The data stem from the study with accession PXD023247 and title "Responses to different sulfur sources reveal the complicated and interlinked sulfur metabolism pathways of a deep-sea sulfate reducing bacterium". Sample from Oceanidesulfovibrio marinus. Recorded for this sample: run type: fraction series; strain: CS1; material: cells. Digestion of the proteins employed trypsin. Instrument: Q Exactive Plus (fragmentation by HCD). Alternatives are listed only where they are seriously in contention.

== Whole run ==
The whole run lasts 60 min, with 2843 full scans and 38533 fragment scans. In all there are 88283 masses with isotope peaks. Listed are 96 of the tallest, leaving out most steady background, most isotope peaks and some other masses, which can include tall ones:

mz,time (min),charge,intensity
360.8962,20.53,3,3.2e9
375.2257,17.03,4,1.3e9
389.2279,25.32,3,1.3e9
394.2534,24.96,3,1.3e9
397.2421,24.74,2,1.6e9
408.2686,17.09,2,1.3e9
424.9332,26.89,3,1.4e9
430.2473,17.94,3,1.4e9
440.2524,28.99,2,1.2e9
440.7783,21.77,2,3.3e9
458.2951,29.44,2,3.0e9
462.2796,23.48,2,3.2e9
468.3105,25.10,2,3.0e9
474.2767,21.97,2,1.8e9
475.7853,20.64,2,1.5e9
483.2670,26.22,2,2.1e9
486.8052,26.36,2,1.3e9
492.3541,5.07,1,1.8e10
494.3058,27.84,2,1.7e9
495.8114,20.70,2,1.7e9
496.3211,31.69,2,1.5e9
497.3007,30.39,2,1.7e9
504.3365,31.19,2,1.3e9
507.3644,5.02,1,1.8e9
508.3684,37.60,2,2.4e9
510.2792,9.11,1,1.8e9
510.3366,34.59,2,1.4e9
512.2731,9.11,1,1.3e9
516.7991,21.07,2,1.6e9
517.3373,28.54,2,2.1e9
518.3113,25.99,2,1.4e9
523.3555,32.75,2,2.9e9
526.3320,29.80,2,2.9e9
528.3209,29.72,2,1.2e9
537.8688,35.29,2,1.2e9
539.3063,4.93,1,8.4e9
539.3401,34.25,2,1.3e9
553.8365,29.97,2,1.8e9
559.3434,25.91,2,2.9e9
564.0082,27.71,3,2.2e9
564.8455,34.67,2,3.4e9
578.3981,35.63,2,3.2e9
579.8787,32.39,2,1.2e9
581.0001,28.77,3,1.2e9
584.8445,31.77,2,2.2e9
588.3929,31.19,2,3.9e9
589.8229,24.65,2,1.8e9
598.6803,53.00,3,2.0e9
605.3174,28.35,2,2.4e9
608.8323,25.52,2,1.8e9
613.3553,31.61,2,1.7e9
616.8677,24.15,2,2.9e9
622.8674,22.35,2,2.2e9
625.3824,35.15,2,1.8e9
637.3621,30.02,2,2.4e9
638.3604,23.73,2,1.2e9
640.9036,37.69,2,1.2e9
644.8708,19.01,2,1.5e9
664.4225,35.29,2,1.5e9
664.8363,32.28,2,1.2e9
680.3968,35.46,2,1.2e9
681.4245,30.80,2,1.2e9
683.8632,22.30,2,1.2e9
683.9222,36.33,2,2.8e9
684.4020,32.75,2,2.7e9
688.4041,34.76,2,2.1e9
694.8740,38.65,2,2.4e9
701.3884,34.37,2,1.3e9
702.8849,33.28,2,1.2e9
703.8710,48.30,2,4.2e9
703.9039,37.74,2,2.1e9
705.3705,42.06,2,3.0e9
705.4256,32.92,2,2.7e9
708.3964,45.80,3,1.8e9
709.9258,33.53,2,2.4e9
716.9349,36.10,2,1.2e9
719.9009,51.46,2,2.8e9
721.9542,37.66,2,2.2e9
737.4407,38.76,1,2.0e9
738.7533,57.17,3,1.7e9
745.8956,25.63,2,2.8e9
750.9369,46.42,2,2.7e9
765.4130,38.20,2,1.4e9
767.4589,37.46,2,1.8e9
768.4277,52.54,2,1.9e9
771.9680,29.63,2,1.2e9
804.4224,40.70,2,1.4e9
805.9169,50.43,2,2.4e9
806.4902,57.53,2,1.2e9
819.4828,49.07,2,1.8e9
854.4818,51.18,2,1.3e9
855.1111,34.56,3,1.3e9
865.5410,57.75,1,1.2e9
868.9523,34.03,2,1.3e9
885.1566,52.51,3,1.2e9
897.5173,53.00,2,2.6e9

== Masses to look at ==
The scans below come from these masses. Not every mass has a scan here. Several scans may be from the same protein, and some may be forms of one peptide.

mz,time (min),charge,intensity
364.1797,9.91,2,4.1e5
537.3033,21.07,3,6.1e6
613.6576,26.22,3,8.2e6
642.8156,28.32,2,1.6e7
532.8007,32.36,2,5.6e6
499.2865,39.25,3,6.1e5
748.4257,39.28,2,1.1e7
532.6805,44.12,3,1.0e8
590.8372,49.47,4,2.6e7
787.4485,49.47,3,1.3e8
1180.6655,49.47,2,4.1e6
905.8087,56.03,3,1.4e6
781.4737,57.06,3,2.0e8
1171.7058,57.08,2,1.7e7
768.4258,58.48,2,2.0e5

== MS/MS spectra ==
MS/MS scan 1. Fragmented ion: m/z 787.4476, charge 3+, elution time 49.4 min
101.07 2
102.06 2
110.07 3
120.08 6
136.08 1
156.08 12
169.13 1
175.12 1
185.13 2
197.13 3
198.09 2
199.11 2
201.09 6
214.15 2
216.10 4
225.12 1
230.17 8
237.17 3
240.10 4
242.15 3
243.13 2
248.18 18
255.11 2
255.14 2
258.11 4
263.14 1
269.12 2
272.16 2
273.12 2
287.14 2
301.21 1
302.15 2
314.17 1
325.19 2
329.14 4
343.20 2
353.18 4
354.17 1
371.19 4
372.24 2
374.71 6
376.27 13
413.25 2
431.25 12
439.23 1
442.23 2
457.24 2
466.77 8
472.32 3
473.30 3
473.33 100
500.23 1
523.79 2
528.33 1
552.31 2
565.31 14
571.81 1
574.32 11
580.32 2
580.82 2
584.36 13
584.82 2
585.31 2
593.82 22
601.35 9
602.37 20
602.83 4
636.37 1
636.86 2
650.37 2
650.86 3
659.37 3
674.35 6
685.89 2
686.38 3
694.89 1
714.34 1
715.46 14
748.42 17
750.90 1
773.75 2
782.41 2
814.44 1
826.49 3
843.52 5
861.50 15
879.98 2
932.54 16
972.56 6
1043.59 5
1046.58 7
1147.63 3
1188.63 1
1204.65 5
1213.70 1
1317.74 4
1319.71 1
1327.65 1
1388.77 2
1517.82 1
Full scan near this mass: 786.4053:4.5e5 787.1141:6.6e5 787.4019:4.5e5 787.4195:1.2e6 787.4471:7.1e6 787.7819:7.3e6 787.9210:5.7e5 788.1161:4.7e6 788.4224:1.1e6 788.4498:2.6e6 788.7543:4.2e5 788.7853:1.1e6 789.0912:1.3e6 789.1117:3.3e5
What each peak is:
Q immonium 101.07
E immonium 102.06
F immonium 120.08
LA internal 185.13
NT-H2O internal 198.09
AE internal 201.09
QL-CO internal 214.15
NT internal 216.10
LE-H2O internal 225.12
whole tag 230.17
y2 2+ 237.17
EQ-H2O internal 240.10
QL internal 242.15
LE internal 243.13
NTG-H2O internal 255.11
EQ internal 258.11
ANT-H2O internal 269.12
TGL internal 272.16
NTG internal 273.12
ANT internal 287.14
b1 301.21
LAE internal 314.17
AEQ internal 329.14
TGLA internal 343.20
EQL-H2O internal 353.18
EQL internal 371.19
b2 372.24
y1 376.27
y5-H2O 2+ 413.25
LAEQ internal 442.23
b3 473.30
y2 473.33
y3-H2O 584.36
b4 601.35
y3 602.37
y4 715.46
b5 748.42
y5-NH3 826.49
y5 843.52
b6 861.50
b7 932.54
y6 972.56
y7 1043.59
b8 1046.58
b9 1147.63
b10 1204.65
y9 1213.70
b11 1317.74
b12 1388.77
b13 1517.82
Best hit: [TMT6plex]-AATQFLANTGLAEQLEPK[TMT6plex]
Confidence: 99%
Source protein: Molybdate ABC transporter substrate-binding protein (modA, A0A6P1ZBT7)

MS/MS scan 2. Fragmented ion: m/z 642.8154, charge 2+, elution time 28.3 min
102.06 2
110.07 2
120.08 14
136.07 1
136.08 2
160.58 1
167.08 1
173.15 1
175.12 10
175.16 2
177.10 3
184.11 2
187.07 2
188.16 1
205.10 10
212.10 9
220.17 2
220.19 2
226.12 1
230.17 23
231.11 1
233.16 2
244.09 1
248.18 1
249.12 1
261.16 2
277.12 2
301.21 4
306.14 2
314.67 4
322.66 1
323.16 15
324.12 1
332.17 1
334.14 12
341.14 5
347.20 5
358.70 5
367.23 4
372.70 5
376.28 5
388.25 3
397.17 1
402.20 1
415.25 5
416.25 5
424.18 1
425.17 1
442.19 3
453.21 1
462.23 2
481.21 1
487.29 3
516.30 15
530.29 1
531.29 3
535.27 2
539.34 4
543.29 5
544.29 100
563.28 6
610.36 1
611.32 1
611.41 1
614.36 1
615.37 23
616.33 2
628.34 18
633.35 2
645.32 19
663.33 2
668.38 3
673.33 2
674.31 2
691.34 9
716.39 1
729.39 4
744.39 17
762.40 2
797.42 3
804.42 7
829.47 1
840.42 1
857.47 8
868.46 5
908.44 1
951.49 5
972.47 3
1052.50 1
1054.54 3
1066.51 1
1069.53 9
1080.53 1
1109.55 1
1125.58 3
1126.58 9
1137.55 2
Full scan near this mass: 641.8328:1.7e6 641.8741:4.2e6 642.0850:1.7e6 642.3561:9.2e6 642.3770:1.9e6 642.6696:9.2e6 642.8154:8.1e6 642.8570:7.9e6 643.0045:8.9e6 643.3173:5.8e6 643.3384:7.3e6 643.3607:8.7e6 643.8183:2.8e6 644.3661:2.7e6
What each peak is:
E immonium 102.06
F immonium 120.08
y1 175.12
a2 177.10
b2 205.10
a3 306.14
b3 334.14
y3 347.20
a4 453.21
y4 462.23
b4 481.21
y5 563.28
y6-H2O 673.33
y6-NH3 674.31
y6 691.34
y7 804.42
y8 951.49
y9 1080.53
y10 1137.55
Best hit: FGEFLQTDTAR
Confidence: 99%
Source protein: Molybdate ABC transporter substrate-binding protein (modA, A0A6P1ZBT7)

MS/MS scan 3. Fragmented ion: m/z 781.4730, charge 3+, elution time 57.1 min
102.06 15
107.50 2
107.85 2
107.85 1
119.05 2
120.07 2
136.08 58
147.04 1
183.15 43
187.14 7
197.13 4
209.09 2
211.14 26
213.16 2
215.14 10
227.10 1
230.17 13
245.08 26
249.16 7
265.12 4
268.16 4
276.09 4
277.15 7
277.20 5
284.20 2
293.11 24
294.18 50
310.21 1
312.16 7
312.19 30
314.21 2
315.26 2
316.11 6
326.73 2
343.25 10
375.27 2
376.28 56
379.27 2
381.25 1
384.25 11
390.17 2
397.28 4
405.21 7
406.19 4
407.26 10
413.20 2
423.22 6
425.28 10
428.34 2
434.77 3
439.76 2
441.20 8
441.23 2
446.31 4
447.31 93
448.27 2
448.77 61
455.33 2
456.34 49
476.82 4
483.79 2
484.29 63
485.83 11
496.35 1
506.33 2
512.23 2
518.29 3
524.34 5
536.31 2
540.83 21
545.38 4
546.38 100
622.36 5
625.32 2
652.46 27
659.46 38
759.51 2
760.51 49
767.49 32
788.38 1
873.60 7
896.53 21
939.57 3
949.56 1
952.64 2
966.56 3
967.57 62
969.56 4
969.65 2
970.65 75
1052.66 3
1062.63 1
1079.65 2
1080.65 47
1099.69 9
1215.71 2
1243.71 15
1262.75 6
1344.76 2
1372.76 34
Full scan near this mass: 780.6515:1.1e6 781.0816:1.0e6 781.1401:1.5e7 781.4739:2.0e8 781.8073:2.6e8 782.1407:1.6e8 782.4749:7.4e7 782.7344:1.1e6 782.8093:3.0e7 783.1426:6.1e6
What each peak is:
E immonium 102.06
Y immonium 136.08
IP-CO internal 183.15
IT-CO internal 187.14
PV internal 197.13
EP-H2O internal 209.09
IP internal 211.14
IV internal 213.16
IT internal 215.14
EP internal 227.10
whole tag 230.17
DE internal 245.08
LY-CO internal 249.16
YE-CO internal 265.12
LY internal 277.15
IVA internal 284.20
YE internal 293.11
PIT-H2O internal 294.18
IPV internal 310.21
PVD internal 312.16
PIT internal 312.19
TIV internal 314.21
a1 315.26
DEA internal 316.11
b1 343.25
y1 376.28
YEP internal 390.17
LYE internal 406.19
PITI internal 425.28
a2 428.34
PVDE internal 441.20
EPIT internal 441.23
y2 447.31
b2 456.34
y7-H2O 2+ 476.82
y7 2+ 485.83
PVDEA internal 512.23
PITIV internal 524.34
y3 546.38
PVDEAL internal 625.32
b4 652.46
y4 659.46
y5 760.51
b5 767.49
y6 873.60
b6 896.53
a7 939.57
b7-H2O 949.56
y7-H2O 952.64
b7 967.57
y7 970.65
a8 1052.66
b8-H2O 1062.63
b8 1080.65
y8 1099.69
a9 1215.71
b9 1243.71
y9 1262.75
a10 1344.76
b10 1372.76
Best hit: [TMT6plex]-IIPVDEALYEPITIVAK[TMT6plex]
Confidence: 99%
Source protein: Molybdate ABC transporter substrate-binding protein (modA, A0A6P1ZBT7)

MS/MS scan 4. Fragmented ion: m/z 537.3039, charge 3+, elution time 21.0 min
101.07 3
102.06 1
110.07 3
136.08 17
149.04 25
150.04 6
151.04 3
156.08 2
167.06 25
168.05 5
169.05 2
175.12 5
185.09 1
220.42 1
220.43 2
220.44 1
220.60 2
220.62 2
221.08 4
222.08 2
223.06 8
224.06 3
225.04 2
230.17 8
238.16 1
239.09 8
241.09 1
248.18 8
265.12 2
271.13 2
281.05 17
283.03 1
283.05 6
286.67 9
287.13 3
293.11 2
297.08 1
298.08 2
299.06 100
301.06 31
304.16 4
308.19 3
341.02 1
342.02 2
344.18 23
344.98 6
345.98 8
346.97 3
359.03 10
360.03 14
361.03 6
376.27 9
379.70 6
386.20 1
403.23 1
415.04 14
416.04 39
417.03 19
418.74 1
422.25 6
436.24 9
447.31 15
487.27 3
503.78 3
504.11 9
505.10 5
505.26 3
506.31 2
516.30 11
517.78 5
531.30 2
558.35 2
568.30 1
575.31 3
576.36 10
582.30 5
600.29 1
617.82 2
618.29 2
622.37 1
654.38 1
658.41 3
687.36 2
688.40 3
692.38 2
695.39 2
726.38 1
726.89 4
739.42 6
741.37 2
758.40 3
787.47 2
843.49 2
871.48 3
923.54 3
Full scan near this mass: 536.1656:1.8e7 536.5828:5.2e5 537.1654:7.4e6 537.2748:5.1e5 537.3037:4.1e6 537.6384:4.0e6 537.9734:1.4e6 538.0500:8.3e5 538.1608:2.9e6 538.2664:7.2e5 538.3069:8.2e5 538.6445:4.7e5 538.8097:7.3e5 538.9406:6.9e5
What each peak is:
E immonium 102.06
Y immonium 136.08
whole tag 230.17
b3 2+ 286.67
b4 2+ 344.18
y1 376.27
b5 2+ 379.70
b6 2+ 436.24
y2 447.31
b7 2+ 517.78
prec-H2O 3+ 531.30
y3-H2O 558.35
y8-H2O 2+ 568.30
y3 576.36
b8 2+ 582.30
b9 2+ 617.82
b4 687.36
y4 739.42
b5-NH3 741.37
b5 758.40
a6 843.49
b6 871.48
y6 923.54
Best hit: [TMT6plex]-RADDALYEAK[TMT6plex]
Confidence: 99%
Source protein: PAS domain S-box-containing protein/diguanylate cyclase (GGDEF) domain-containing protein (DQK91_08495, A0A6P1ZHG2)

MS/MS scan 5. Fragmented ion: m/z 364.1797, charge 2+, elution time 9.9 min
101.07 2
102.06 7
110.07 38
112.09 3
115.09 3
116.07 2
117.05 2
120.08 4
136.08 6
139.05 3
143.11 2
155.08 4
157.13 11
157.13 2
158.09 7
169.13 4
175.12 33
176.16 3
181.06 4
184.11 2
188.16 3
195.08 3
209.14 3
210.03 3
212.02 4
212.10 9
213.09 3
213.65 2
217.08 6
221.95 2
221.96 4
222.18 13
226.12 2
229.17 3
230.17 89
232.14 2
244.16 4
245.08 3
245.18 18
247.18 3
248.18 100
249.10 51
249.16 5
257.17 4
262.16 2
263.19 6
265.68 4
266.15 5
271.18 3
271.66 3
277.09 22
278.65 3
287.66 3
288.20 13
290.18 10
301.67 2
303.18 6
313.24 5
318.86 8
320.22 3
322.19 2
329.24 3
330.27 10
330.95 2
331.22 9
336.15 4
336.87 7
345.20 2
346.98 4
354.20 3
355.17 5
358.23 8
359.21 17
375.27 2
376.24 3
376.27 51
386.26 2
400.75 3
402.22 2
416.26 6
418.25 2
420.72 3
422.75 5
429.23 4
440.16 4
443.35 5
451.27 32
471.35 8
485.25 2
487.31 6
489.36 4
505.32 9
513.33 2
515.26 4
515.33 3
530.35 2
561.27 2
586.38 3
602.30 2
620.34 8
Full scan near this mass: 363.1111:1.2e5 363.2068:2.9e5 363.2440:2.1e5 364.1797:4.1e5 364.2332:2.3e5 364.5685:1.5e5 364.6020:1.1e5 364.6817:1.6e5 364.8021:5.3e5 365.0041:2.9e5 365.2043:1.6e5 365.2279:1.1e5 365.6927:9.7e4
What each peak is: -
Best hit: no confident match

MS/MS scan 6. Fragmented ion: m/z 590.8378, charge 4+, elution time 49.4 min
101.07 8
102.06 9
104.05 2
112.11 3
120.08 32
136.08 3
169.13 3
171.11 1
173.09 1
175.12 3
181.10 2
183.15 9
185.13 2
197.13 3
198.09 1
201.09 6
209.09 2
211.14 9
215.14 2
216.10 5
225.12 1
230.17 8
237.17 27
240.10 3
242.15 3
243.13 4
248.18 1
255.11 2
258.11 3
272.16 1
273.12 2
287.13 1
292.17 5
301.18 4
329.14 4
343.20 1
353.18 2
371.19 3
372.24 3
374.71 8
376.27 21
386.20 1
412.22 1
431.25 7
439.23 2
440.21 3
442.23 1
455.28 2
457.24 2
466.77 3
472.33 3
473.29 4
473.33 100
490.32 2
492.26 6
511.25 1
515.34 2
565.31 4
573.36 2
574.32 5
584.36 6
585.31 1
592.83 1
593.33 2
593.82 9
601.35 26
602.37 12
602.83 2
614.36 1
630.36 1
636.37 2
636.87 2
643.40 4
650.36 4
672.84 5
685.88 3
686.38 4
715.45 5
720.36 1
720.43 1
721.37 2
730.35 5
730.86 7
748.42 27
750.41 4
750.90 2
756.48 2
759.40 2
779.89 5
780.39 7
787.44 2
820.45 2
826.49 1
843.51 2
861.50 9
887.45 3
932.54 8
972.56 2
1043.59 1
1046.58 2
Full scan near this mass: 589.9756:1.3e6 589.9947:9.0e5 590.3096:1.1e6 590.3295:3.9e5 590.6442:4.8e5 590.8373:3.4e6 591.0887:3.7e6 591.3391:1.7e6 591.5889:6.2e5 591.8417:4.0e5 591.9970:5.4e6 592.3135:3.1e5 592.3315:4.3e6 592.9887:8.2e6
The same neutral mass as scan 1, in a different charge state and at about the same time. The peaks in common include that scan's y1, y2, y2 2+, y3, y4, y5, y6 and y7.
What each peak is:
Q immonium 101.07
E immonium 102.06
F immonium 120.08
GL internal 171.11
AT internal 173.09
LA internal 185.13
NT-H2O internal 198.09
AE internal 201.09
LE-CO internal 215.14
NT internal 216.10
LE-H2O internal 225.12
whole tag 230.17
y2 2+ 237.17
EQ-H2O internal 240.10
QL internal 242.15
LE internal 243.13
NTG-H2O internal 255.11
EQ internal 258.11
TGL internal 272.16
NTG internal 273.12
ANT internal 287.13
AEQ internal 329.14
TGLA internal 343.20
EQL-H2O internal 353.18
EQL internal 371.19
b2 372.24
y1 376.27
NTGL internal 386.20
LAEQ internal 442.23
b3-H2O 455.28
b3 473.29
y2 473.33
a4 573.36
y3-H2O 584.36
b4 601.35
y3 602.37
y4 715.45
a5 720.43
b5 748.42
y12 2+ 750.41
y5-NH3 826.49
y5 843.51
b6 861.50
b7 932.54
y6 972.56
y7 1043.59
b8 1046.58
Best hit: [TMT6plex]-AATQFLANTGLAEQLEPK[TMT6plex]
Confidence: 99%
Source protein: Molybdate ABC transporter substrate-binding protein (modA, A0A6P1ZBT7)

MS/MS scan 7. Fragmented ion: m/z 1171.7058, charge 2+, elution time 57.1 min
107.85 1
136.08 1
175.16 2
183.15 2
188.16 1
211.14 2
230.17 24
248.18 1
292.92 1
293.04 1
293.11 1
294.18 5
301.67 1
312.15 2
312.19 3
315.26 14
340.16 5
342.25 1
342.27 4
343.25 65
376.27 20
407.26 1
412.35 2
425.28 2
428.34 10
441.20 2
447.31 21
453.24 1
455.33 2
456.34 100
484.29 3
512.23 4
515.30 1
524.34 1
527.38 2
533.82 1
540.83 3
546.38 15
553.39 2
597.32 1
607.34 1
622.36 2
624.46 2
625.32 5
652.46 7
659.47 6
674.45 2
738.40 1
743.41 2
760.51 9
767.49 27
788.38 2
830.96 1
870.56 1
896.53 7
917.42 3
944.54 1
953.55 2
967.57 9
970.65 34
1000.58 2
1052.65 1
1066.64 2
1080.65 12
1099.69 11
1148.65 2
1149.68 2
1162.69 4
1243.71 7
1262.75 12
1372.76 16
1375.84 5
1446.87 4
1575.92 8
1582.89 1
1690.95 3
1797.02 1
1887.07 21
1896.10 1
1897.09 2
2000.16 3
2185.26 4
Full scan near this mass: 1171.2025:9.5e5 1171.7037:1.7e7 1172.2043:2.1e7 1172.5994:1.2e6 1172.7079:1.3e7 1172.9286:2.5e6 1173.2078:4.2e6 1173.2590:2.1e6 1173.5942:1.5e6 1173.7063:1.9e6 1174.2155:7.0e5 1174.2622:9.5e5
The same neutral mass as scan 3, in a different charge state and at about the same time. Recurring here: scan 3's y1, y2, y3, y4, y5, y7, y8 and y9.
What each peak is:
Y immonium 136.08
IP-CO internal 183.15
IP internal 211.14
whole tag 230.17
YE internal 293.11
PIT-H2O internal 294.18
PVD internal 312.15
PIT internal 312.19
a1 315.26
b1 343.25
y1 376.27
PITI internal 425.28
a2 428.34
PVDE internal 441.20
y2 447.31
b2 456.34
PVDEA internal 512.23
PITIV internal 524.34
y3 546.38
b3 553.39
a4 624.46
PVDEAL internal 625.32
b4 652.46
y4 659.47
y5 760.51
b5 767.49
b6 896.53
b7 967.57
y7 970.65
y16 2+ 1000.58
a8 1052.65
b8 1080.65
y8 1099.69
prec-H2O 2+ 1162.69
b9 1243.71
y9 1262.75
b10 1372.76
y10 1375.84
y11 1446.87
y12 1575.92
b12 1582.89
y13 1690.95
b14 1797.02
y15 1887.07
b15 1896.10
b15 isotope 1897.09
y16 2000.16
Best hit: [TMT6plex]-IIPVDEALYEPITIVAK[TMT6plex]
Confidence: 99%
Source protein: Molybdate ABC transporter substrate-binding protein (modA, A0A6P1ZBT7)

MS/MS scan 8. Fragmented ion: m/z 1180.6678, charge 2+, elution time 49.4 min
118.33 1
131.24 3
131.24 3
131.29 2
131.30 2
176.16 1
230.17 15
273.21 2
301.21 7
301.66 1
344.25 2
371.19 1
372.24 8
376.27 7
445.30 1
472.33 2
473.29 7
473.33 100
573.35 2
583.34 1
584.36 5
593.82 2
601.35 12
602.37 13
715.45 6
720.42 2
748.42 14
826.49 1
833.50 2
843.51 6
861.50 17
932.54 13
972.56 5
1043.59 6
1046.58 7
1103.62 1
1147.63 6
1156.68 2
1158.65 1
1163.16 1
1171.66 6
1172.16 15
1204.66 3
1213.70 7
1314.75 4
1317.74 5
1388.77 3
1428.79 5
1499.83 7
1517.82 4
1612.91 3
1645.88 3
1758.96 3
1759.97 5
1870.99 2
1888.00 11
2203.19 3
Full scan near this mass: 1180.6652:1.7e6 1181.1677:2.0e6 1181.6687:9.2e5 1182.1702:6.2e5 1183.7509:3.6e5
Same neutral mass as scan 1, in a different charge state and at about the same time. Recurring here: that scan's y1, y2, y3, y4, y5, y6, y7 and y9.
What each peak is:
whole tag 230.17
a1 273.21
b1 301.21
a2 344.25
EQL internal 371.19
b2 372.24
y1 376.27
a3 445.30
b3 473.29
y2 473.33
a4 573.35
b4-H2O 583.34
y3-H2O 584.36
b4 601.35
y3 602.37
y4 715.45
a5 720.42
b5 748.42
y5-NH3 826.49
a6 833.50
y5 843.51
b6 861.50
b7 932.54
y6 972.56
y7 1043.59
b8 1046.58
b9 1147.63
y8 1156.68
prec-H2O 2+ 1171.66
prec-NH3 2+ 1172.16
b10 1204.66
y9 1213.70
y10 1314.75
b11 1317.74
b12 1388.77
y11 1428.79
y12 1499.83
b13 1517.82
y13 1612.91
b14 1645.88
b15 1758.96
y14 1759.97
b16 1888.00
Best hit: [TMT6plex]-AATQFLANTGLAEQLEPK[TMT6plex]
Confidence: 99%
Source protein: Molybdate ABC transporter substrate-binding protein (modA, A0A6P1ZBT7)

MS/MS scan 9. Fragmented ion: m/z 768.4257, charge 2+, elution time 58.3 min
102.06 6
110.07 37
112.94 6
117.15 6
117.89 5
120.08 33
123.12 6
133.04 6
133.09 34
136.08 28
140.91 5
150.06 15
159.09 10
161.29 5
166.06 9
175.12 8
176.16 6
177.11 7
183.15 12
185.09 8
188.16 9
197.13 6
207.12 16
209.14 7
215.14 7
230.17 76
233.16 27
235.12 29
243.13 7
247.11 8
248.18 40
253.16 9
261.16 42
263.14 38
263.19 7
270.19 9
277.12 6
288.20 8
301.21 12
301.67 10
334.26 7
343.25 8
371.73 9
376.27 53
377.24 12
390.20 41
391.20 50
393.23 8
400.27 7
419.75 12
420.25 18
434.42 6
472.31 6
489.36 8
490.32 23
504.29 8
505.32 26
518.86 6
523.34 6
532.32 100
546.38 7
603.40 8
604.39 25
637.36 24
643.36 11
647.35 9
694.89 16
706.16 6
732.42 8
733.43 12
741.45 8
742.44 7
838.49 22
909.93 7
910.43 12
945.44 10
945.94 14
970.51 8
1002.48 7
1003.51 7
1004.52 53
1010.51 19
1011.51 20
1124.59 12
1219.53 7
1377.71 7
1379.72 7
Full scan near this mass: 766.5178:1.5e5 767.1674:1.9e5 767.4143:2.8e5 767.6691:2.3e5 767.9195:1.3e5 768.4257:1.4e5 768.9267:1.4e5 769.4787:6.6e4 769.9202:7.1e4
What each peak is: -
Best hit: not identified

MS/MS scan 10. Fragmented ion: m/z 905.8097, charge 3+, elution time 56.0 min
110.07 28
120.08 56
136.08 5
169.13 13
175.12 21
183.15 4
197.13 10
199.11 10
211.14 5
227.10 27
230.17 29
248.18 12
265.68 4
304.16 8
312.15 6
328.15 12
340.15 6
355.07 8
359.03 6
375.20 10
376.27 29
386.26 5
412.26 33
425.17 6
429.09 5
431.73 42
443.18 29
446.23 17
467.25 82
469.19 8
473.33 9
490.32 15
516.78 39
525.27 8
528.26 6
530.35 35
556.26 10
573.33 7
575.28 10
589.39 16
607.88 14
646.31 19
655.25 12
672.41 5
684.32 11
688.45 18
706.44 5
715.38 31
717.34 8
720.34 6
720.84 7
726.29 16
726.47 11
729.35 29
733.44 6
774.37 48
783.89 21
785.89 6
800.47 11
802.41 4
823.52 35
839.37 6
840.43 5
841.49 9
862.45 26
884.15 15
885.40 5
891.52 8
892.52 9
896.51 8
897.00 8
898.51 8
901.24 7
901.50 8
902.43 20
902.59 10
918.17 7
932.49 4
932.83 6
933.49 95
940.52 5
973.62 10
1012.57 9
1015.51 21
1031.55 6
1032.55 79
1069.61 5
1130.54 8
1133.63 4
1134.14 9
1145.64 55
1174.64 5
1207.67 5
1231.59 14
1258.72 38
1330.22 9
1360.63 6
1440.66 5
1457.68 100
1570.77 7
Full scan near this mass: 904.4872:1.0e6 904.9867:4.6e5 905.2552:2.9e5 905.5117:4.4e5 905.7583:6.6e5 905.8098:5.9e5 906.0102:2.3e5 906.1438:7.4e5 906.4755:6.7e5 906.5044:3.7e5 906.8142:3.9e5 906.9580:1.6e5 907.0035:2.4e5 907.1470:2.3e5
What each peak is:
F immonium 120.08
y1 175.12
LP-CO internal 183.15
PE-CO internal 199.11
LP internal 211.14
PE internal 227.10
whole tag 230.17
y2 304.16
PET internal 328.15
y3 375.20
PETD internal 443.18
y4 446.23
PETDL internal 556.26
y5 575.28
y6 646.31
PETDLQ internal 684.32
b5 715.38
y14-H2O 2+ 720.34
y14-H2O 2+ isotope 720.84
y14 2+ 729.35
y8 774.37
y15 2+ 785.89
b6 862.45
y9-NH3 885.40
y9 902.43
b7 933.49
y10 1015.51
b8 1032.55
y11 1130.54
b9 1145.64
y12 1231.59
b10 1258.72
y13 1360.63
y14-NH3 1440.66
y14 1457.68
y15 1570.77
Best hit: [TMT6plex]-IGGEEFAVLLPETDLQGAAEAAER
Confidence: 99%
Source protein: PAS domain S-box-containing protein/diguanylate cyclase (GGDEF) domain-containing protein (DQK91_08495, A0A6P1ZHG2)

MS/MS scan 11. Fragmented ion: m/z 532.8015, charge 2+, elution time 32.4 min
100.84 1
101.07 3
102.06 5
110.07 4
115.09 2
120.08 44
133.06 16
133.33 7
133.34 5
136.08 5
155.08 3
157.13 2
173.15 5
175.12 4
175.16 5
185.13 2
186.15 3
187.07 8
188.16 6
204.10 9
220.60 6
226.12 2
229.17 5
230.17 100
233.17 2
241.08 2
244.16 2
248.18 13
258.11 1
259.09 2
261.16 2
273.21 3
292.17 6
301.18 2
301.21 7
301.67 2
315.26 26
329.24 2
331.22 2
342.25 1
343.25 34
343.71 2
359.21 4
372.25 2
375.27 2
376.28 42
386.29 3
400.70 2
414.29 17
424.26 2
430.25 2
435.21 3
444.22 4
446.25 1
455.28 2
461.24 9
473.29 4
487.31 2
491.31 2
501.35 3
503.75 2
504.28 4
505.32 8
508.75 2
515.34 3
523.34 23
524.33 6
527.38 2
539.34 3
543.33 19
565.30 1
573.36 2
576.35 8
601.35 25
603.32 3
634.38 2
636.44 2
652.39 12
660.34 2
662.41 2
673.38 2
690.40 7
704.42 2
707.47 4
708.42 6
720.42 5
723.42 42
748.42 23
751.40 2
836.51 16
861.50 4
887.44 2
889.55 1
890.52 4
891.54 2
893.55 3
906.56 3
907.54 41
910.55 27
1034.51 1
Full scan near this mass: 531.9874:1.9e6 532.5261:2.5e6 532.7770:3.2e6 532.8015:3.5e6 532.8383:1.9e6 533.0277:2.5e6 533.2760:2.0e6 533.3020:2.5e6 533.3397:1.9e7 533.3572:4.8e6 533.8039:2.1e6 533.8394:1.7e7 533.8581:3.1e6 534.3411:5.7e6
Relative to scan 1, this peptide measures about 1295.73 Da lighter. The peaks in common include that scan's b1, b2, b3, b4, b5 and b6.
What each peak is:
Q immonium 101.07
F immonium 120.08
y1 133.06
y2-NH3 187.07
y2 204.10
whole tag 230.17
a1 273.21
b1 301.21
b2 372.25
b3-H2O 455.28
b3 473.29
b4 601.35
a5 720.42
b5 748.42
b6 861.50
Best hit: [TMT6plex]-AATQFLAN
Confidence: 99%
Source protein: Molybdate ABC transporter substrate-binding protein (modA, A0A6P1ZBT7)

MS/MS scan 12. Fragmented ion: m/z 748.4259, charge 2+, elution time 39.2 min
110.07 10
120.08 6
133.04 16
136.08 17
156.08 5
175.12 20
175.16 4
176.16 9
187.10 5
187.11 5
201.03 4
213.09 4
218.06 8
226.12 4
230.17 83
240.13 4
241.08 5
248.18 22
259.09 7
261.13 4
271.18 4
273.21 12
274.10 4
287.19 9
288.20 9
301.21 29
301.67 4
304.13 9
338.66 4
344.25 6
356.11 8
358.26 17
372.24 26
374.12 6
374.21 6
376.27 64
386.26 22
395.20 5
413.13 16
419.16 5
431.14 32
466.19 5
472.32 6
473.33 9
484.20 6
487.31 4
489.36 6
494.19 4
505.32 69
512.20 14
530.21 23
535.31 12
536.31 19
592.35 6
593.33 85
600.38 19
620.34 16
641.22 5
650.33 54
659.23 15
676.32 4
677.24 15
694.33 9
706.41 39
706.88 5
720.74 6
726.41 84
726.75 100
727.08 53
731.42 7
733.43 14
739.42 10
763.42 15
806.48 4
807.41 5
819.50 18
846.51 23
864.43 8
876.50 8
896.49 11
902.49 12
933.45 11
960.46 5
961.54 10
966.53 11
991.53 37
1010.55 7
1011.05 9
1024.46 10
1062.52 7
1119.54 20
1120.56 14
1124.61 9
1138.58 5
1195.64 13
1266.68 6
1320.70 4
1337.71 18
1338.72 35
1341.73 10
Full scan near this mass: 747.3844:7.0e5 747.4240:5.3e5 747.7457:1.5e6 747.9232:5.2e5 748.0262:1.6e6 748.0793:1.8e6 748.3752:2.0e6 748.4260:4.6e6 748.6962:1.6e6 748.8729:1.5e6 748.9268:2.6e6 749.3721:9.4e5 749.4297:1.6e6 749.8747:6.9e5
What each peak is:
Y immonium 136.08
whole tag 230.17
a1 273.21
b1 301.21
a2 344.25
y1-H2O 358.26
b2 372.24
y1 376.27
y2-H2O 487.31
y2 505.32
b3 535.31
y3 620.34
b4 650.33
y4 733.43
prec-H2O 2+ 739.42
b5 763.42
y5 846.51
b6 876.50
y6 961.54
b7 991.53
y7 1124.61
y8 1195.64
Best hit: [TMT6plex]-AAYDILDEK[TMT6plex]
Confidence: 99%
Source protein: PAS domain S-box-containing protein/diguanylate cyclase (GGDEF) domain-containing protein (DQK91_08495, A0A6P1ZHG2)
Probable co-eluting peptide: [TMT6plex]-M[Oxidation]ETSLGC[Carbamidomethyl]VGC[Carbamidomethyl]GNMGAAILR, charge 3, m/z 748.03; its peaks: y1 175.12, y2 288.20, y4 472.32, y6 600.38, b4 694.33, y7 731.42, b5 807.41, b6 864.43, y9 902.49, b7 1024.46, y10 1062.52, y11 1119.54

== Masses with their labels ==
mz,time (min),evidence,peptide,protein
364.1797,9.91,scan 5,unassigned,-
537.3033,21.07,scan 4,[TMT6plex]-RADDALYEAK[TMT6plex],PAS domain S-box-containing protein/diguanylate cyclase (GGDEF) domain-containing protein (A0A6P1ZHG2)
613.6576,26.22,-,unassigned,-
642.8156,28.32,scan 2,FGEFLQTDTAR,modA
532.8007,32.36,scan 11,[TMT6plex]-AATQFLAN,modA
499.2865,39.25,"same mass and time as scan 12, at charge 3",[TMT6plex]-AAYDILDEK[TMT6plex],PAS domain S-box-containing protein/diguanylate cyclase (GGDEF) domain-containing protein (A0A6P1ZHG2)
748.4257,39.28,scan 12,[TMT6plex]-AAYDILDEK[TMT6plex],PAS domain S-box-containing protein/diguanylate cyclase (GGDEF) domain-containing protein (A0A6P1ZHG2)
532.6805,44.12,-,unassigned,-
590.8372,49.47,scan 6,[TMT6plex]-AATQFLANTGLAEQLEPK[TMT6plex],modA
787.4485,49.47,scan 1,[TMT6plex]-AATQFLANTGLAEQLEPK[TMT6plex],modA
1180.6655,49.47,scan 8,[TMT6plex]-AATQFLANTGLAEQLEPK[TMT6plex],modA
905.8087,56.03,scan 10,[TMT6plex]-IGGEEFAVLLPETDLQGAAEAAER,PAS domain S-box-containing protein/diguanylate cyclase (GGDEF) domain-containing protein (A0A6P1ZHG2)
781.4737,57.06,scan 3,[TMT6plex]-IIPVDEALYEPITIVAK[TMT6plex],modA
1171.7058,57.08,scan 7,[TMT6plex]-IIPVDEALYEPITIVAK[TMT6plex],modA
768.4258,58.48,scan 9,unassigned,-

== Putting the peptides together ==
- Scans 1, 2, 3, 6, 7, 8 and 11: 4 peptides of Molybdate ABC transporter substrate-binding protein (modA, A0A6P1ZBT7). These scans cover residues 151-168, 207-223 and 237-247 of its 255 residues.
- Scans 4, 10 and 12: 3 peptides of PAS domain S-box-containing protein/diguanylate cyclase (GGDEF) domain-containing protein (DQK91_08495, A0A6P1ZHG2). These scans cover residues 6-14, 691-714 and 756-765 of its 776 residues.